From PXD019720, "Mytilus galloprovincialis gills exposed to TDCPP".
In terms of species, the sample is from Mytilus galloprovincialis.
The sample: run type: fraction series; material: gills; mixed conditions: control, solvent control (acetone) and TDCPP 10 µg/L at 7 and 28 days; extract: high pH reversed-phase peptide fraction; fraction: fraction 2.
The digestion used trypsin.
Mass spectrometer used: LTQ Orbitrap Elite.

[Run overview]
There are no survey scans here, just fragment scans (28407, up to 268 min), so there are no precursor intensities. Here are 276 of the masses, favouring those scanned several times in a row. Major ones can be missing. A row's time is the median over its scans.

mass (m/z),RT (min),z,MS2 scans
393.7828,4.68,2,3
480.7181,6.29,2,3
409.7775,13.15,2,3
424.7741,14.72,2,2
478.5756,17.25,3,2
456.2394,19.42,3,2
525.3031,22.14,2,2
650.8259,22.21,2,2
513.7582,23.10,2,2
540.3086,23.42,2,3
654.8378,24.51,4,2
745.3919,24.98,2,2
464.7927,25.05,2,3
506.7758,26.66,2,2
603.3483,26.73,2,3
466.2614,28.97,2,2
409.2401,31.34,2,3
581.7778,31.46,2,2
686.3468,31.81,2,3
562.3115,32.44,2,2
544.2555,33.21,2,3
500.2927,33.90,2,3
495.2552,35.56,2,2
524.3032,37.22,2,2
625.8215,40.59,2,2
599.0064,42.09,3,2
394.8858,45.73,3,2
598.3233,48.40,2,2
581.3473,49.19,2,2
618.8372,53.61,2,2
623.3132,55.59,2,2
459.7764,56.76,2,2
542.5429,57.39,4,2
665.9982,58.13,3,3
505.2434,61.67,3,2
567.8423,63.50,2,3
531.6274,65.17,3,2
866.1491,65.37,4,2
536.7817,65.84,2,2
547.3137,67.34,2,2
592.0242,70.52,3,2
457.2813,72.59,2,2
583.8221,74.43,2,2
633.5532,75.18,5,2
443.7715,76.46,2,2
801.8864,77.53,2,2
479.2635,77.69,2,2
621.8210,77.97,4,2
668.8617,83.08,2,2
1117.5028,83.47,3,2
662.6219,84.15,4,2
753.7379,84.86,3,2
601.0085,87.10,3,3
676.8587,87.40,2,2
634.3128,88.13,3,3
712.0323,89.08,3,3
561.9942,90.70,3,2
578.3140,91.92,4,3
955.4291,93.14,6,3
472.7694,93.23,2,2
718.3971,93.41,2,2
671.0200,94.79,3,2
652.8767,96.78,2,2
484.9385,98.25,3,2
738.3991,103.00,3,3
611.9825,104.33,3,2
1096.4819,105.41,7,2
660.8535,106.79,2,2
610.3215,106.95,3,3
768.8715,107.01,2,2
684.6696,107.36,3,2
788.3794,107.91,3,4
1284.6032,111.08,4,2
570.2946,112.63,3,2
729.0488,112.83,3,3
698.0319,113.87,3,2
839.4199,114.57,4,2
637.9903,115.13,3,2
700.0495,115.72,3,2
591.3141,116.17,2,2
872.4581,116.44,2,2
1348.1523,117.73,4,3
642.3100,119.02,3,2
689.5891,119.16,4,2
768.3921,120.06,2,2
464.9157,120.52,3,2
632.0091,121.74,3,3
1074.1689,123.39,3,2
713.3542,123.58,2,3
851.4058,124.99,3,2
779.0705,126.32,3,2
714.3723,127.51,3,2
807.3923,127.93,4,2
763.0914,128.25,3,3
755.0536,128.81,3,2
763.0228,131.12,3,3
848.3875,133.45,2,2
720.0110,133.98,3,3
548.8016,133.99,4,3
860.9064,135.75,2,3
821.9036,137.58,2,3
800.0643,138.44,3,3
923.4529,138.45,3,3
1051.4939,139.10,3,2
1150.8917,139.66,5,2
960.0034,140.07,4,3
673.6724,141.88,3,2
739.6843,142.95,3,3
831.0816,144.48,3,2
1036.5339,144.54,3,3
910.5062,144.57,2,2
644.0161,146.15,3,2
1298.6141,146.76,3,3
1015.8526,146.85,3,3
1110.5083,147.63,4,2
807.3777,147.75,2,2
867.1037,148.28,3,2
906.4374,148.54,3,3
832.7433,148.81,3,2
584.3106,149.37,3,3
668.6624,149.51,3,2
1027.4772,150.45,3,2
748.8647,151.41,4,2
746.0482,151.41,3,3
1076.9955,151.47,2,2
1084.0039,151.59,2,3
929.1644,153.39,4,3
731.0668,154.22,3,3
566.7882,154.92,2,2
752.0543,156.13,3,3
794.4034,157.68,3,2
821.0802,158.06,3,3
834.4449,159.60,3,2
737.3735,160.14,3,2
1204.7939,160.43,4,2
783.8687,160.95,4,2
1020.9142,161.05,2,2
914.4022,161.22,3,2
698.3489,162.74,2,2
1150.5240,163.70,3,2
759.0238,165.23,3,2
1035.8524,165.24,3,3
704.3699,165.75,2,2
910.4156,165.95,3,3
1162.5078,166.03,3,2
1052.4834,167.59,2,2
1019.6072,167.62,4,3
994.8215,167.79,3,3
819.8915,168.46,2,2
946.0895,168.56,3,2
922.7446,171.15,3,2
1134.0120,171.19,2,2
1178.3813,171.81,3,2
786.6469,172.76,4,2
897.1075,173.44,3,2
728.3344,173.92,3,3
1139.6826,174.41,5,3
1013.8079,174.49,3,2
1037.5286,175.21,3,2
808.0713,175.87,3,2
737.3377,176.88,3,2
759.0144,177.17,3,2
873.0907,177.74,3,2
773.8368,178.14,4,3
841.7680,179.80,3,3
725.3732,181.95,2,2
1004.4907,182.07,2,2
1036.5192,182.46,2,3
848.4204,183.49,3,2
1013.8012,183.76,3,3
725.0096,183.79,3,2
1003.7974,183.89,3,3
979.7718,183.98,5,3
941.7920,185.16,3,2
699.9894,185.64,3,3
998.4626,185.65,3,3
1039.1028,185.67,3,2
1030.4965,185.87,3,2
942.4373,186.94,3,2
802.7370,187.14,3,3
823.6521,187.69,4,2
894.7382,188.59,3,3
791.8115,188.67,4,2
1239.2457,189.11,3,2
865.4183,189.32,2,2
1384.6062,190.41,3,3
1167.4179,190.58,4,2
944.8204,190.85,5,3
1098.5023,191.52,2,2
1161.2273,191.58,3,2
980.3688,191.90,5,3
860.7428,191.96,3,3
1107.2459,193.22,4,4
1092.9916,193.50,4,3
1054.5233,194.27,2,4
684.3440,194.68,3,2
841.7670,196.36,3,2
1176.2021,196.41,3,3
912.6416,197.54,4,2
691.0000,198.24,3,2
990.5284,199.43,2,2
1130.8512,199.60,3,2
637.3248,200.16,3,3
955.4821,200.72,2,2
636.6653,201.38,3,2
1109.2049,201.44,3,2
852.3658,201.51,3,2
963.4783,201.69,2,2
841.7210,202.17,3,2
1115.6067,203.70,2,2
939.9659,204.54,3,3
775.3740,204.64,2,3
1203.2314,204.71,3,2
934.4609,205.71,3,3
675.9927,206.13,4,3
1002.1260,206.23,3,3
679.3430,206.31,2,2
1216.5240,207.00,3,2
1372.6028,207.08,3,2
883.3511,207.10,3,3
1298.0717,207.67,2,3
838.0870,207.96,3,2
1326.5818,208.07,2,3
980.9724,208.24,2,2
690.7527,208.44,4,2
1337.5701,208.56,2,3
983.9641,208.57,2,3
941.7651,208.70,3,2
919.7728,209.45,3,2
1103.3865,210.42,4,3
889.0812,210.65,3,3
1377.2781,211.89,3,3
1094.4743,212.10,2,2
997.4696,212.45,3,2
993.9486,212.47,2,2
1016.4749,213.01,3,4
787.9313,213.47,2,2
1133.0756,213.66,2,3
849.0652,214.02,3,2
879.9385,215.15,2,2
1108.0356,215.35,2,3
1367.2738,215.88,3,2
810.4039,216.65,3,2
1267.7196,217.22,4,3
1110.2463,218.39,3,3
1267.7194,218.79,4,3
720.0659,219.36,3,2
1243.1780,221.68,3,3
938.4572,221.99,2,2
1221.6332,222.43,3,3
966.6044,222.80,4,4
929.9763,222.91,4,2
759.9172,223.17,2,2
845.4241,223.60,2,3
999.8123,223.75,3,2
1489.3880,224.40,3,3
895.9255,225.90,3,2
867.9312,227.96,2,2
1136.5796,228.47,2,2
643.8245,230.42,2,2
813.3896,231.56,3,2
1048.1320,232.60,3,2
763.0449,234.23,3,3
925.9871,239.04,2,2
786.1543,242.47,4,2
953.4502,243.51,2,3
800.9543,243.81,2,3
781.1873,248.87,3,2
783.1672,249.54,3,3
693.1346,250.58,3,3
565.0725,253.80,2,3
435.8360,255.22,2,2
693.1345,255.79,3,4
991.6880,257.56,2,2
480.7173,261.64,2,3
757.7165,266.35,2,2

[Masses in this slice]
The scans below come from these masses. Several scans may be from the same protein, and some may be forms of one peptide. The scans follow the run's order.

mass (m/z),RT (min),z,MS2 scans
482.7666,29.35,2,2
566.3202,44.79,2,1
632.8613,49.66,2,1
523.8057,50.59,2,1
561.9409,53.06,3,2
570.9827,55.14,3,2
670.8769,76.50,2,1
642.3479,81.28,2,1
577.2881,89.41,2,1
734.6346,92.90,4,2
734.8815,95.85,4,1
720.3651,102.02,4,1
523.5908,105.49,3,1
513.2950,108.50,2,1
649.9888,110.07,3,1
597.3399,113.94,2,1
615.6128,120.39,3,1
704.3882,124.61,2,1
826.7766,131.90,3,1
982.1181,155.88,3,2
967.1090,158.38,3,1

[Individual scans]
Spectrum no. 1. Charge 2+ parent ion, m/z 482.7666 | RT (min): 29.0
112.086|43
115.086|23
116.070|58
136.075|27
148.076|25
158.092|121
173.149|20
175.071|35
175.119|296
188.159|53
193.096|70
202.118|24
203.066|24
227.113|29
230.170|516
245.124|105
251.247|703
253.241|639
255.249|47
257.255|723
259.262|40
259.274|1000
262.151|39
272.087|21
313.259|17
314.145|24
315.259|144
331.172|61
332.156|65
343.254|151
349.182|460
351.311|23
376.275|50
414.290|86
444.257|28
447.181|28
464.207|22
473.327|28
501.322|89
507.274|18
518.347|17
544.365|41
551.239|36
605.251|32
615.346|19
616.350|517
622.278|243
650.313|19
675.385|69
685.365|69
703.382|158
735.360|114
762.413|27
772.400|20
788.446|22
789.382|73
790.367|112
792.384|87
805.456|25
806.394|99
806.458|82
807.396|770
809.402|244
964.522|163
What each peak is:
y1	175.119
y2	262.151
y3	349.182
y4	464.207
y5	551.239
y6	622.278
b1	343.254
b2	414.290
b3	501.322
b4	616.350
b5	703.382
y1-NH3	158.092
y2-NH3	245.124
y3-H2O	331.172
y3-NH3	332.156
y4-NH3	447.181
y6-NH3	605.251
b5-H2O	685.365
b6-H2O	772.400
a1	315.259
a3	473.327
a5	675.385
precursor	964.522
R-NH3 immonium	112.086
intact tag	230.170
Possible peptides: {"(tmt)-IASDSSR": "good"}

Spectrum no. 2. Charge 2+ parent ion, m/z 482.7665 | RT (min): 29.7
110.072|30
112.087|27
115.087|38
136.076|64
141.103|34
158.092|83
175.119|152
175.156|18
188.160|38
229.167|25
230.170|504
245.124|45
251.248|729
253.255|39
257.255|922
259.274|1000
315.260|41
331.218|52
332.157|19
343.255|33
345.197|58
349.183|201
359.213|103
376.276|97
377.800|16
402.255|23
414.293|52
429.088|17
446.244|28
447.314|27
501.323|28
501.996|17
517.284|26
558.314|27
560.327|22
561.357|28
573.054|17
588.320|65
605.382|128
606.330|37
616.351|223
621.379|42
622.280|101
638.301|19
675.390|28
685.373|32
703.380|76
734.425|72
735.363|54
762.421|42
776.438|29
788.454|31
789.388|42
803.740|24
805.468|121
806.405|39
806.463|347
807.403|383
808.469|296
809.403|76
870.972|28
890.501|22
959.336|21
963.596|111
Same precursor as scan 1. The peaks in common include that scan's b1, b2, b3, b4, b5, y1, y3 and y6.
What each peak is:
y1	175.119
y3	349.183
y6	622.280
b1	343.255
b2	414.293
b3	501.323
b4	616.351
b5	703.380
y1-NH3	158.092
y2-NH3	245.124
y3-NH3	332.157
b5-H2O	685.373
a1	315.260
a5	675.390
R-NH3 immonium	112.087
intact tag	230.170
Possible peptides: {"(tmt)-IASDSSR": "fair"}

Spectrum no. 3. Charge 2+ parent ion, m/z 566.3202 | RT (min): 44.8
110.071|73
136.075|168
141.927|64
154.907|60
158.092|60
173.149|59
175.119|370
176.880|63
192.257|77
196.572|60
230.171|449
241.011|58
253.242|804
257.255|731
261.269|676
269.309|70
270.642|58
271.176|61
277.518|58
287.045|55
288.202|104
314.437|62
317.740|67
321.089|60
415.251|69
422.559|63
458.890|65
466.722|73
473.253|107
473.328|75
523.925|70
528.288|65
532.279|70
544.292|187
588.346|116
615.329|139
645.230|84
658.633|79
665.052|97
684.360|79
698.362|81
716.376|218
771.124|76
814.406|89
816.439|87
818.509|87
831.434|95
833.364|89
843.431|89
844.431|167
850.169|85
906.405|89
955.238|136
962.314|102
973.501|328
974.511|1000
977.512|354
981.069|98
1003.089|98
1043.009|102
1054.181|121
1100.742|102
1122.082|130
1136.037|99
What each peak is:
y1	175.119
y2	288.202
y5	588.346
y7	831.434
b2	415.251
b3	544.292
b4	615.329
b5	716.376
b6	844.431
y1-NH3	158.092
y2-NH3	271.176
y7-NH3	814.406
b5-H2O	698.362
a6	816.439
intact tag	230.171
Possible peptides: {"(tmt)-ANEATQLR": "good"}

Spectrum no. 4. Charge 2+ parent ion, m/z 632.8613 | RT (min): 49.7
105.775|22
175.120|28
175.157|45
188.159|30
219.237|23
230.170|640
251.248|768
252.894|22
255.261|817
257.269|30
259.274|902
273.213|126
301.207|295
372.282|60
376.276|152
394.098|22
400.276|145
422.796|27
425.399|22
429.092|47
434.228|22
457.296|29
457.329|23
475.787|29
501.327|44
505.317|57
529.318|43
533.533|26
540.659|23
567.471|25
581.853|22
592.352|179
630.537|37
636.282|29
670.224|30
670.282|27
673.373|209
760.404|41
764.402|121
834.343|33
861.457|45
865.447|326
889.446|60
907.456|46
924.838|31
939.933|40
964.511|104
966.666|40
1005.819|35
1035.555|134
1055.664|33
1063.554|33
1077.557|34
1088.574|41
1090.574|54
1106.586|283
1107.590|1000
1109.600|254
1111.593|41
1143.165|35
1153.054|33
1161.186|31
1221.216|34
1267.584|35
What each peak is:
y1	376.276
y2	505.317
y3	592.352
y5	764.402
y6	865.447
y7	964.511
b1	301.207
b2	400.276
b3	501.327
b5	673.373
b6	760.404
b7	889.446
a1	273.213
a2	372.282
a7	861.457
intact tag	230.170
Possible peptides: {"(tmt)-AVTGDSEK(tmt)": "firm"}

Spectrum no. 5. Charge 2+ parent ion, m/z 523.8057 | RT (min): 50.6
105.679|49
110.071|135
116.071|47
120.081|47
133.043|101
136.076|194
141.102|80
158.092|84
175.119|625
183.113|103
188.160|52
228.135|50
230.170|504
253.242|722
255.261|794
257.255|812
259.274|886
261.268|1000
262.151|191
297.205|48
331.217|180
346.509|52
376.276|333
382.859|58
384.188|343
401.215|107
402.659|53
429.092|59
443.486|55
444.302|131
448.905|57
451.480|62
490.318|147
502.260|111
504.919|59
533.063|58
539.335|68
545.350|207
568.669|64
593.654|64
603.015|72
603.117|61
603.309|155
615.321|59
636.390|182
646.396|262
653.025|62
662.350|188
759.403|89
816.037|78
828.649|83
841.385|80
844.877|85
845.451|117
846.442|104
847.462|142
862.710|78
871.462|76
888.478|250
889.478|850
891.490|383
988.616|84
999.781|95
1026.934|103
What each peak is:
y1	175.119
y3	401.215
y4	502.260
y5	603.309
b1	331.217
b2	444.302
b3	545.350
b4	646.396
y1-NH3	158.092
y3-NH3	384.188
intact tag	230.170
Possible peptides: {"(tmt)-TITTPER": "good"}

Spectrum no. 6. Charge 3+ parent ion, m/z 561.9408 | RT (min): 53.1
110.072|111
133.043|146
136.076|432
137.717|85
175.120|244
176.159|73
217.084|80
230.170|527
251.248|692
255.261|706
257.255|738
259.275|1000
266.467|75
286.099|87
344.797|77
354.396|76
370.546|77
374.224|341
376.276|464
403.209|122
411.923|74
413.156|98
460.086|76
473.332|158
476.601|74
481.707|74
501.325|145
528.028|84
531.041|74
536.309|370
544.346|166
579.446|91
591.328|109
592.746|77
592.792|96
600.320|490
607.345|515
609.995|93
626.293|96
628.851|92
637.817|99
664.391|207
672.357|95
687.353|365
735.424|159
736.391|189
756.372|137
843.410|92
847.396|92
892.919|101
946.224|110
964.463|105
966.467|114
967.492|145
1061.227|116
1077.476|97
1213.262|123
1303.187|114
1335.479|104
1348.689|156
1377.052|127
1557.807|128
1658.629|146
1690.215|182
What each peak is:
y1	376.276
y2	536.309
y3	607.345
y4	736.391
b2	374.224
b4	600.320
b5	687.353
b8	1077.476
C(cam) immonium	133.043
intact tag	230.170
Possible peptides: {"(tmt)-GSPESC(cam)TEAC(cam)K(tmt)": "firm"}

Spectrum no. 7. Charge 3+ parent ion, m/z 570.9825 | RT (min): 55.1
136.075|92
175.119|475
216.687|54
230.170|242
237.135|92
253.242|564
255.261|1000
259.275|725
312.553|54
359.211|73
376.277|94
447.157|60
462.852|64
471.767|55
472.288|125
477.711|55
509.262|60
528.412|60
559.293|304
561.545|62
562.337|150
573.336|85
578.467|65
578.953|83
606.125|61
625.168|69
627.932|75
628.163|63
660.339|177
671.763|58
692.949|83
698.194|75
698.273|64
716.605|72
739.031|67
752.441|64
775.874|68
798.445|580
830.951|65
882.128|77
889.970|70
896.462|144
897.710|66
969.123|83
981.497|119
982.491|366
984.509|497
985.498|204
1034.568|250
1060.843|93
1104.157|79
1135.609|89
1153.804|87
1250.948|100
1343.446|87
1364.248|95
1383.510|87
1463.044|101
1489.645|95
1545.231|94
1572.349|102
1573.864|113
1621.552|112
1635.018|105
What each peak is:
y1	175.119
y4	472.288
y5	573.336
y7	798.445
b1	359.211
b3	559.293
b4	660.339
y9-NH3	1034.568
b6-NH3	896.462
intact tag	230.170
Possible peptides: {"(tmt)-EAETPRPQTSPLR": "good"}

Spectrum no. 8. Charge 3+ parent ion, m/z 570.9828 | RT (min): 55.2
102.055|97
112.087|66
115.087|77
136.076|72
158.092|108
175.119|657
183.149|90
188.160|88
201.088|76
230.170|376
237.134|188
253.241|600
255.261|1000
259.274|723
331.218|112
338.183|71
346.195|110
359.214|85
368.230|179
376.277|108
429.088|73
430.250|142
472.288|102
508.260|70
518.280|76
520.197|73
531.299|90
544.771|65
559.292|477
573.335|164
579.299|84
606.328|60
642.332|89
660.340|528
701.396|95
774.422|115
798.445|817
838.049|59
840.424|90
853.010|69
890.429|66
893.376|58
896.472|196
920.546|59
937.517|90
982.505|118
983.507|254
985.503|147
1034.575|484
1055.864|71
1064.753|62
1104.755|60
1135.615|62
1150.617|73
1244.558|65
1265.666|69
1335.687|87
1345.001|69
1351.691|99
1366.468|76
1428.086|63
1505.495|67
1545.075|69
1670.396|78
Same precursor as scan 7 and at about the same time. Recurring here: that scan's b1, b3, b4, y1, y4, y5 and y7.
What each peak is:
y1	175.119
y4	472.288
y5	573.335
y6	701.396
y7	798.445
b1	359.214
b2	430.250
b3	559.292
b4	660.340
y1-NH3	158.092
y3-NH3	368.230
y8-NH3	937.517
y9-NH3	1034.575
y10-NH3	1135.615
b4-H2O	642.332
b6-NH3	896.472
a1	331.218
a3	531.299
internal AE	201.088
E immonium	102.055
R-NH3 immonium	112.087
intact tag	230.170
Possible peptides: {"(tmt)-EAETPRPQTSPLR": "firm"}

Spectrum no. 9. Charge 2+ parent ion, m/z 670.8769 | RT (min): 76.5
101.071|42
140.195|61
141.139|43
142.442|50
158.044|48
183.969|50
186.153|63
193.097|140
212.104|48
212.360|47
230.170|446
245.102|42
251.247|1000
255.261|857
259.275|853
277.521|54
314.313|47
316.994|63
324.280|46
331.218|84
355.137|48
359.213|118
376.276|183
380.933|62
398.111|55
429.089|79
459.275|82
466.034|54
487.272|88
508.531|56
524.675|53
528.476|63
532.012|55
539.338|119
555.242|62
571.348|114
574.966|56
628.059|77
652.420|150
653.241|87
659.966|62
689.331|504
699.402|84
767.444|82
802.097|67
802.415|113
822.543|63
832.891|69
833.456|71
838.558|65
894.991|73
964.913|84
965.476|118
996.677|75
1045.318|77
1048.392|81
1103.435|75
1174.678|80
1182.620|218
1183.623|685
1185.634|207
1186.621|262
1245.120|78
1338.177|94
What each peak is:
y1	376.276
y2	539.338
y3	652.420
y4	767.444
b1	359.213
b2	487.272
b4	689.331
b5	802.415
b6	965.476
a1	331.218
a2	459.275
Q immonium	101.071
intact tag	230.170
Possible peptides: {"(tmt)-EQSDLYK(tmt)": "fair"}

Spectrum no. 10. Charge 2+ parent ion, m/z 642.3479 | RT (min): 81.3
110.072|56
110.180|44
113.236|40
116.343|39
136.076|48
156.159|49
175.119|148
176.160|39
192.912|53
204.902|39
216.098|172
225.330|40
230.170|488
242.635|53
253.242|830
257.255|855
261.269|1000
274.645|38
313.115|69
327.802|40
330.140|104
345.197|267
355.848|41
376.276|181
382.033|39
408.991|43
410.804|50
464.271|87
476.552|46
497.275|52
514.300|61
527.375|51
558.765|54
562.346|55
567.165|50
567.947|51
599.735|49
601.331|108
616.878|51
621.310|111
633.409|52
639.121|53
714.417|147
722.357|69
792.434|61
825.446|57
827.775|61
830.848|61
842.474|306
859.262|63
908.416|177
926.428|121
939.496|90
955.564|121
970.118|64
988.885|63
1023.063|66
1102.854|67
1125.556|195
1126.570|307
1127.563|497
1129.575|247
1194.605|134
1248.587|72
What each peak is:
y1	376.276
y3	562.346
y5	792.434
y6	939.496
b1	345.197
b3	621.310
b4	722.357
b6	908.416
a2	464.271
intact tag	230.170
Possible peptides: {"(tmt)-DFETADK(tmt)": "good"}

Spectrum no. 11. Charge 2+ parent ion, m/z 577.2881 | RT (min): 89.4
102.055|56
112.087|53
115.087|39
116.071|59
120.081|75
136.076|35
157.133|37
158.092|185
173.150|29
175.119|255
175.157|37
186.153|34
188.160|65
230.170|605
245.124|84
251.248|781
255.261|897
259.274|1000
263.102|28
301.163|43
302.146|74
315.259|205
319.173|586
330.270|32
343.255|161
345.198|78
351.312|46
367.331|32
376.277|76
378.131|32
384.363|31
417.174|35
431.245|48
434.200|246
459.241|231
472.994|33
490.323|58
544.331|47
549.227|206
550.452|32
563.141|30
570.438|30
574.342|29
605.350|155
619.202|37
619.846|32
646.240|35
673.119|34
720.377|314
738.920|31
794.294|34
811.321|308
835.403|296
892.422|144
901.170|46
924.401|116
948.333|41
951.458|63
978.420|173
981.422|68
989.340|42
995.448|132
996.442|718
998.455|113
What each peak is:
y1	175.119
y3	319.173
y4	434.200
y5	549.227
y7	811.321
b1	343.255
b2	490.323
b3	605.350
b4	720.377
b5	835.403
b6	892.422
y1-NH3	158.092
y2-NH3	245.124
y3-H2O	301.163
y3-NH3	302.146
y4-NH3	417.174
y6-H2O	646.240
y7-NH3	794.294
a1	315.259
internal FDD	378.131
R-NH3 immonium	112.087
F immonium	120.081
intact tag	230.170
Possible peptides: {"(tmt)-IFDDDGSR": "firm"}

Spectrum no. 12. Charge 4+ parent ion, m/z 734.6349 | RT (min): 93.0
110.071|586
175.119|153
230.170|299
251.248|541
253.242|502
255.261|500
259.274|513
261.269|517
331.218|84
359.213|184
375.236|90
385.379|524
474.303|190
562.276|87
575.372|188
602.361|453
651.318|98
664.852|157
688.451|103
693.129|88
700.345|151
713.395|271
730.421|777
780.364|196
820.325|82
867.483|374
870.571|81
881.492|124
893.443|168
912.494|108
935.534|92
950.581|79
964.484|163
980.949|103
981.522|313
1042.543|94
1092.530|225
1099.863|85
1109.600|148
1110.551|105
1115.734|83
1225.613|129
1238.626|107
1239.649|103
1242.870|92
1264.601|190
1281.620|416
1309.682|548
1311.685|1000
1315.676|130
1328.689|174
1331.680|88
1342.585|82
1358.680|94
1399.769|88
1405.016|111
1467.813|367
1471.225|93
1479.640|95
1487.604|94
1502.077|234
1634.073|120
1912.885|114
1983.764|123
What each peak is:
y1	175.119
y3	375.236
y4	474.303
y5	602.361
y6	730.421
y7	867.483
y8	981.522
y9	1110.551
y11	1281.620
b1	359.213
b10	1328.689
b10^2	664.852
y6-NH3	713.395
y8-NH3	964.484
y11-NH3	1264.601
b4-NH3	700.345
b6-NH3	912.494
b10-NH3	1311.685
a1	331.218
H immonium	110.071
intact tag	230.170
Possible peptides: {"(tmt)-ESDRIVEVNGVNIGNENHQQVVTR": "good"}

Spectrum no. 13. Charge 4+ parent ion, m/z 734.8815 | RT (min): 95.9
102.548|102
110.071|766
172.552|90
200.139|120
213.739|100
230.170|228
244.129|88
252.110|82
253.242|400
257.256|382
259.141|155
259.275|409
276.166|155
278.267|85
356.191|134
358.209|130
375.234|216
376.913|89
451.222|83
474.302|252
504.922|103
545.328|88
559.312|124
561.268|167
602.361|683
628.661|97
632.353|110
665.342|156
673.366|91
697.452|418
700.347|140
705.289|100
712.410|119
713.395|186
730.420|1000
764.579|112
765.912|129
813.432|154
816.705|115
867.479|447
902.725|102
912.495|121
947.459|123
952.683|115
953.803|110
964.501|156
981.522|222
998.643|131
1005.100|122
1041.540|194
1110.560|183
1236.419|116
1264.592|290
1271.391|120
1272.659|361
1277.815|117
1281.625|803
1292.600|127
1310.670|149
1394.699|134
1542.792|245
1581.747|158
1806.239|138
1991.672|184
Relative to scan 12, this peptide measures about 0.99 Da heavier. Shared peaks include scan 12's y3, y4, y5, y6, y7, y8, y9 and y11. Moved by the same mass, divided by the ion's charge: that scan's b10^2 to 665.342.
What each peak is:
y2	276.166
y3	375.234
y4	474.302
y5	602.361
y6	730.420
y7	867.479
y8	981.522
y9	1110.560
y11	1281.625
y12	1394.699
b3	561.268
b9	1272.659
b10^2	665.342
b12	1542.792
y2-NH3	259.141
y3-NH3	358.209
y6-H2O	712.410
y6-NH3	713.395
y8-NH3	964.501
y11-NH3	1264.592
b4-NH3	700.347
b5-NH3	813.432
b6-NH3	912.495
b7-NH3	1041.540
internal NH	252.110
internal QQV	356.191
H immonium	110.071
intact tag	230.170
Possible peptides: {"(tmt)-ESDRIVEVN(deam)GVNIGNENHQQVVTR": "tentative"}

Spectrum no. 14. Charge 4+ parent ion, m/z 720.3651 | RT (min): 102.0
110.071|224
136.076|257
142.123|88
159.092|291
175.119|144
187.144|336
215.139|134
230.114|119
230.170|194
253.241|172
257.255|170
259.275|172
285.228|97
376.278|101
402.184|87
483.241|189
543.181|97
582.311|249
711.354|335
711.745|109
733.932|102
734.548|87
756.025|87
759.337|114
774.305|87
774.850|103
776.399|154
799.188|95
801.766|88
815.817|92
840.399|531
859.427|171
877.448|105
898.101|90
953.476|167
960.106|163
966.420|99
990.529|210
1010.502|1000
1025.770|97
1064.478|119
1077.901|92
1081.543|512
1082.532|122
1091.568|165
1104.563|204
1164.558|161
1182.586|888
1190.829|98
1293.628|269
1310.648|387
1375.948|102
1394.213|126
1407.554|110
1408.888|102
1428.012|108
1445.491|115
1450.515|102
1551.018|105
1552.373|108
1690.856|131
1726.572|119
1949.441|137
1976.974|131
What each peak is:
y1	175.119
y4	483.241
y5	582.311
y6	711.354
y7	840.399
y8	953.476
y9	1010.502
y10	1081.543
y11	1182.586
y12	1310.648
b2	215.139
b7	990.529
b8	1091.568
y12-NH3	1293.628
a2	187.144
internal QT	230.114
H immonium	110.071
Y immonium	136.076
intact tag	230.170
Possible peptides: {"ITSTDK(tmt)DTLNSYQTAGLEEVGHNR": "firm"}

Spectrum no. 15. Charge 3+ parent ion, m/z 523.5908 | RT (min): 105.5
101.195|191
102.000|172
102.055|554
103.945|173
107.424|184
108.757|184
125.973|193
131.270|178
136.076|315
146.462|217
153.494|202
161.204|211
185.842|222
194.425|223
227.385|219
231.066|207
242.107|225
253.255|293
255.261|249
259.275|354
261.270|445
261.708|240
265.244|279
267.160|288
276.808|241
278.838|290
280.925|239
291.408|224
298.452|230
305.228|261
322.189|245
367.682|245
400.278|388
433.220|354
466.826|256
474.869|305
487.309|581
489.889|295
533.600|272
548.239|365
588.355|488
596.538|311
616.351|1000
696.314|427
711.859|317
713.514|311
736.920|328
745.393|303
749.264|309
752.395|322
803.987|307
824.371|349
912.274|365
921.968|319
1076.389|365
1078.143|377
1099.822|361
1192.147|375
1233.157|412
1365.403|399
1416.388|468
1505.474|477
What each peak is:
y2	322.189
y5	696.314
y6	824.371
b2	400.278
b3	487.309
b4	616.351
b5	745.393
y3-H2O	433.220
a4	588.355
E immonium	102.055
Possible peptides: {"(tmt)-GISEEQMNEFR": "firm"}

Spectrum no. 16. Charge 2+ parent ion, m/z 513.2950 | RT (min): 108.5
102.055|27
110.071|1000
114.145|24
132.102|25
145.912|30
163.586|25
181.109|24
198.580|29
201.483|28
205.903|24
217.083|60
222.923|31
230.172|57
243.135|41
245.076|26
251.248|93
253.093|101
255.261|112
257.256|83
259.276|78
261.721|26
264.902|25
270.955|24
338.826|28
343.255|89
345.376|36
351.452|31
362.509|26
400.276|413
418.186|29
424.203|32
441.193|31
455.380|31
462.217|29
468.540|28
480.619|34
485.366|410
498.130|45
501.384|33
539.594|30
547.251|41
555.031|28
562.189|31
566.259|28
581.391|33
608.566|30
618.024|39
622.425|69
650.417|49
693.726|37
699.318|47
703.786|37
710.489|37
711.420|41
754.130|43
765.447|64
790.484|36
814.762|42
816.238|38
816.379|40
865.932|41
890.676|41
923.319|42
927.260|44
What each peak is:
y1	132.102
b1	343.255
b2	400.276
b4	650.417
b5	765.447
y2-H2O	243.135
a3	485.366
a4	622.425
internal DE-CO	217.083
internal DE	245.076
internal HD	253.093
E immonium	102.055
H immonium	110.071
intact tag	230.172
Possible peptides: {"(tmt)-LGLHDEL": "tentative"}

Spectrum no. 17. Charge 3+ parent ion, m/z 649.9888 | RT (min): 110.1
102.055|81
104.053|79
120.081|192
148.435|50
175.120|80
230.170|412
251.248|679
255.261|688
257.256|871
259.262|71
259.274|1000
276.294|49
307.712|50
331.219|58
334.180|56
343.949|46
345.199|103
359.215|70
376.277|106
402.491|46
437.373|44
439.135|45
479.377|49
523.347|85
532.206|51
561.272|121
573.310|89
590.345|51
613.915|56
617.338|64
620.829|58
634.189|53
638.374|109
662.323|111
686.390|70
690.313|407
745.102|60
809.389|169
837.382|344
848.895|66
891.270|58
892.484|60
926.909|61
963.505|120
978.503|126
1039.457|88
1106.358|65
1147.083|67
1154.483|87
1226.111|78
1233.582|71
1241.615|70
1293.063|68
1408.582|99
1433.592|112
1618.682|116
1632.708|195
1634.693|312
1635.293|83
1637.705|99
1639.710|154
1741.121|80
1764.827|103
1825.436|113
What each peak is:
y1	376.277
y2	523.347
y3	638.374
b1	359.215
b3	561.272
b4	690.313
b5	837.382
b7	1039.457
b8	1154.483
y5-NH3	892.484
y6-NH3	963.505
y8-NH3	1241.615
y8-H2O^2	620.829
b10-NH3	1408.582
a1	331.219
a4	662.323
a5	809.389
E immonium	102.055
M immonium	104.053
F immonium	120.081
intact tag	230.170
Possible peptides: {"(tmt)-ESDEFMADRDFK(tmt)": "firm"}

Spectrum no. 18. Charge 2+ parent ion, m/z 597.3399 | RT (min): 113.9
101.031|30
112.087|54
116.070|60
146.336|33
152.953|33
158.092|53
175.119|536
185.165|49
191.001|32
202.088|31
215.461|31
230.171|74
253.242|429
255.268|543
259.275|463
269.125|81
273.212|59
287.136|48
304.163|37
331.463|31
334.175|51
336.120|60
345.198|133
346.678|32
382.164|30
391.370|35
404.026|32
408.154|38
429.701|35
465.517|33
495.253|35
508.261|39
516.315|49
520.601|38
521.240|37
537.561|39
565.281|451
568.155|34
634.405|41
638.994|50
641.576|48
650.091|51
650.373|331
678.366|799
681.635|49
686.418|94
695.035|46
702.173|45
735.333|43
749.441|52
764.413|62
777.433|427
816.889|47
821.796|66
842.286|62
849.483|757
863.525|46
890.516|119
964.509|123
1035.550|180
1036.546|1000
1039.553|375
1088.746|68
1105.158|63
What each peak is:
y1	175.119
y2	304.163
y4	516.315
y6	686.418
y7	849.483
b1	345.198
b2	508.261
b3	565.281
b4	678.366
b5	777.433
b6	890.516
y1-NH3	158.092
y2-NH3	287.136
a4	650.373
a5	749.441
internal YGI	334.175
R-NH3 immonium	112.087
intact tag	230.171
Possible peptides: {"(tmt)-DYGIVLER": "firm"}

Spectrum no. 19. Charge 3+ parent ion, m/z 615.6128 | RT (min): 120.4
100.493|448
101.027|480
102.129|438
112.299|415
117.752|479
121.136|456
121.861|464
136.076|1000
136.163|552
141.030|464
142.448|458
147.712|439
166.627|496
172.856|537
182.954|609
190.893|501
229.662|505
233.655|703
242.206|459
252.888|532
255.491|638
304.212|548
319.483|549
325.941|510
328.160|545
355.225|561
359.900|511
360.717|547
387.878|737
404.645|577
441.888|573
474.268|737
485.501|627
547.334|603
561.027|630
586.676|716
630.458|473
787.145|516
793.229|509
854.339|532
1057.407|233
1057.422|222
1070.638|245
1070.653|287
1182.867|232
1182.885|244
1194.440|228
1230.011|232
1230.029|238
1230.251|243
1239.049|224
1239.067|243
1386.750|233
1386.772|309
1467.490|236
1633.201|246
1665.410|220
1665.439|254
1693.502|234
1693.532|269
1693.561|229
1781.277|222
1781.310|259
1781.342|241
What each peak is: no assignments
Possible peptides: no confident match

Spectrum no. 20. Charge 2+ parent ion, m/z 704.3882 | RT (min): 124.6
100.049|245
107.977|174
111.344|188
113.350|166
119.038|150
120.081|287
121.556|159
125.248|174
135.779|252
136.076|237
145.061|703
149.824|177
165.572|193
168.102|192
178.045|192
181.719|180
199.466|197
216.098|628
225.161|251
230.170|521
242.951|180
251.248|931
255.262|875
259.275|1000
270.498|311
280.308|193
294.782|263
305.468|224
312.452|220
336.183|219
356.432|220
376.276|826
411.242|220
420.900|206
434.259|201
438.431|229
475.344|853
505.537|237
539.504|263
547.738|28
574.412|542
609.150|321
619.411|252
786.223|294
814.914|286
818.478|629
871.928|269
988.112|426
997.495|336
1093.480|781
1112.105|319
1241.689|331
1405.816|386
What each peak is: no assignments
Possible peptides: unidentified

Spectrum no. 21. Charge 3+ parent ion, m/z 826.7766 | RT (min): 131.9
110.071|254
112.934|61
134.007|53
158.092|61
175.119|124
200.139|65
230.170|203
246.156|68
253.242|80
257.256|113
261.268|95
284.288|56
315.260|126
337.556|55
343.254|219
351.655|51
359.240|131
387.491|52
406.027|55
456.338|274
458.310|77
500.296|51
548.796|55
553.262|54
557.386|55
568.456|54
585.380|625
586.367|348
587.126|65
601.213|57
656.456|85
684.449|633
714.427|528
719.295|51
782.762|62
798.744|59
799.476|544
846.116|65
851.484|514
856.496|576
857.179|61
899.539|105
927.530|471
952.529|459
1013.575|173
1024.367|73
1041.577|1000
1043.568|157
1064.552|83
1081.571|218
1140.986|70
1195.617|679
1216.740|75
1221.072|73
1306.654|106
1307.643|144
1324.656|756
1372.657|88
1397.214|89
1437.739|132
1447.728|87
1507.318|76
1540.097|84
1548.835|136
What each peak is:
y1	175.119
y2	246.156
y3	359.240
y4	458.310
y5	586.367
y6	714.427
y7	851.484
y8	952.529
y9	1081.571
y10	1195.617
y11	1324.656
y12	1437.739
b1	343.254
b2	456.338
b3	585.380
b4	684.449
b5	799.476
b6	856.496
b7	927.530
b8	1041.577
y1-NH3	158.092
y9-NH3	1064.552
y11-H2O	1306.654
y11-NH3	1307.643
a1	315.260
a3	557.386
a4	656.456
a7	899.539
a8	1013.575
H immonium	110.071
intact tag	230.170
Possible peptides: {"(tmt)-ILEVN(deam)GANIENETHQQVIAR": "firm"}

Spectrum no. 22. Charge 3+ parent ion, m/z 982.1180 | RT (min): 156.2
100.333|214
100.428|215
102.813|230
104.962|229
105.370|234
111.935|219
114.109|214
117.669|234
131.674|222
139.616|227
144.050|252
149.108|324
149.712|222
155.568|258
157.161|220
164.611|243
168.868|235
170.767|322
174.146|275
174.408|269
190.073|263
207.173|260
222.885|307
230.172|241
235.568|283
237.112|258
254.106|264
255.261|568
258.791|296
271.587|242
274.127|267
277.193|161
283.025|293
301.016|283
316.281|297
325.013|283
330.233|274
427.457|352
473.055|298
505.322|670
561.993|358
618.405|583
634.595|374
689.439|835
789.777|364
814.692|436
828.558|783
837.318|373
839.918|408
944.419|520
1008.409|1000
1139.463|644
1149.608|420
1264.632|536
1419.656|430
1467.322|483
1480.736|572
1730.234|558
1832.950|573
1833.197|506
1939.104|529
What each peak is:
y2	505.322
y3	618.405
y4	689.439
y8	1149.608
y9	1264.632
b7	1008.409
b8	1139.463
b7-CH4SO	944.419
intact tag	230.172
Possible peptides: {"(tmt)-NADM(ox)SEDMQQDAVDC(cam)ATQALEK(tmt)": "good"}

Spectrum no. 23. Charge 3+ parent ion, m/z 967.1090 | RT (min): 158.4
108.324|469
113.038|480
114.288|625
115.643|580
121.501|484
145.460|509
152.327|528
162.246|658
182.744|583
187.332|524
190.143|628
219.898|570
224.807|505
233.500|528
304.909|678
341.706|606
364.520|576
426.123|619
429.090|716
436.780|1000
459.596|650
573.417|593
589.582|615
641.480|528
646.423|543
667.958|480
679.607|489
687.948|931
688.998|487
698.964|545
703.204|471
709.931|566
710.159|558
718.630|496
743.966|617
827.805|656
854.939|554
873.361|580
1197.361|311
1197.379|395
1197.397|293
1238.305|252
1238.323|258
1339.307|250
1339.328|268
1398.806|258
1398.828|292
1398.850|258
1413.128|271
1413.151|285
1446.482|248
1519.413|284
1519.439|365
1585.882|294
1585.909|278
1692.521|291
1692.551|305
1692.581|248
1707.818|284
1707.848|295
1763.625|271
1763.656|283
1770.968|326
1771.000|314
What each peak is: no assignments
Possible peptides: no reliable match

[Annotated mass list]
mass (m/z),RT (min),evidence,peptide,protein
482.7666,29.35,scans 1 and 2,(tmt)-IASDSSR,VWFA domain-containing protein (A0A8B6ELM7)
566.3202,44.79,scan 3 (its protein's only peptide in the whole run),(tmt)-ANEATQLR,Golgi SNAP receptor complex member 1 (A0A8B6EK43) (rests on one peptide)
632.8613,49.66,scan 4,(tmt)-AVTGDSEK(tmt),Uncharacterized protein (A0A8B6CHD2)
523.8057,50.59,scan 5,(tmt)-TITTPER,Na(+)/H(+) exchange regulatory cofactor NHE-RF1 (A0A8B6EU84)
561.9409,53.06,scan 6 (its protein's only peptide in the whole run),(tmt)-GSPESC(cam)TEAC(cam)K(tmt),Insulin-like growth factor 2 mRNA-binding protein 1 (A0A8B6DGX5) (rests on one peptide)
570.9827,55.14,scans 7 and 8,(tmt)-EAETPRPQTSPLR,Uncharacterized protein (A0A8B6CHD2)
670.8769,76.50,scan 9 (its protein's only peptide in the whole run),(tmt)-EQSDLYK(tmt) (uncertain),"Dynein axonemal heavy chain (A0A8B6GAC4), if the peptide is right (rests on one peptide)"
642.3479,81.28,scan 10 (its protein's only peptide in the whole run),(tmt)-DFETADK(tmt),Beta'-coat protein (A0A8B6CNW7) (rests on one peptide)
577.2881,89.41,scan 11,(tmt)-IFDDDGSR,EF-hand domain-containing protein (A0A3R5Q145)
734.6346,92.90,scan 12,(tmt)-ESDRIVEVNGVNIGNENHQQVVTR,Na(+)/H(+) exchange regulatory cofactor NHE-RF1 (A0A8B6EU84)
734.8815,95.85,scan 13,(tmt)-ESDRIVEVN(deam)GVNIGNENHQQVVTR (uncertain),"Na(+)/H(+) exchange regulatory cofactor NHE-RF1 (A0A8B6EU84), if the peptide is right"
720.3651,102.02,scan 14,ITSTDK(tmt)DTLNSYQTAGLEEVGHNR,UDP-N-acetylglucosamine diphosphorylase (A0A8B6DNN5)
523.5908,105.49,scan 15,(tmt)-GISEEQMNEFR,Actinin alpha (A0A8B6H3U1)
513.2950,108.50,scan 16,(tmt)-LGLHDEL (only a guess),"UDP-glucose:glycoprotein glucosyltransferase (A0A8B6CDP2), if the peptide is right"
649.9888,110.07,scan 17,(tmt)-ESDEFMADRDFK(tmt),Glucose-6-phosphate 1-dehydrogenase (A0A8B6F4F8)
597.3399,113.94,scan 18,(tmt)-DYGIVLER,EF-hand domain-containing protein (A0A3R5Q145)
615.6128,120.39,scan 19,unknown,-
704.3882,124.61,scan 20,unknown,-
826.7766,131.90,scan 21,(tmt)-ILEVN(deam)GANIENETHQQVIAR,Na(+)/H(+) exchange regulatory cofactor NHE-RF1 (A0A8B6EU84)
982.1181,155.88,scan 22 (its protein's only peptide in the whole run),(tmt)-NADM(ox)SEDMQQDAVDC(cam)ATQALEK(tmt),Dynein light chain (A0A8B6HJF0) (rests on one peptide)
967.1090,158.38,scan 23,unknown,-

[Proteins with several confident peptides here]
- Scans 4, 7 and 8: 2 peptides of Uncharacterized protein (MGAL_10B052215, A0A8B6CHD2). These scans cover residues 134-141 and 336-348 of its 391 residues.
- Scans 5, 12 and 21: 3 peptides of Na(+)/H(+) exchange regulatory cofactor NHE-RF1 (MGAL_10B090183, A0A8B6EU84). These scans cover residues 55-78, 244-263 and 439-445 of its 531 residues. Scan 13 may belong here too.
- Scans 11 and 18: 2 peptides of EF-hand domain-containing protein (AM593_08310, A0A3R5Q145). These scans cover residues 50-57 and 70-77 of its 181 residues.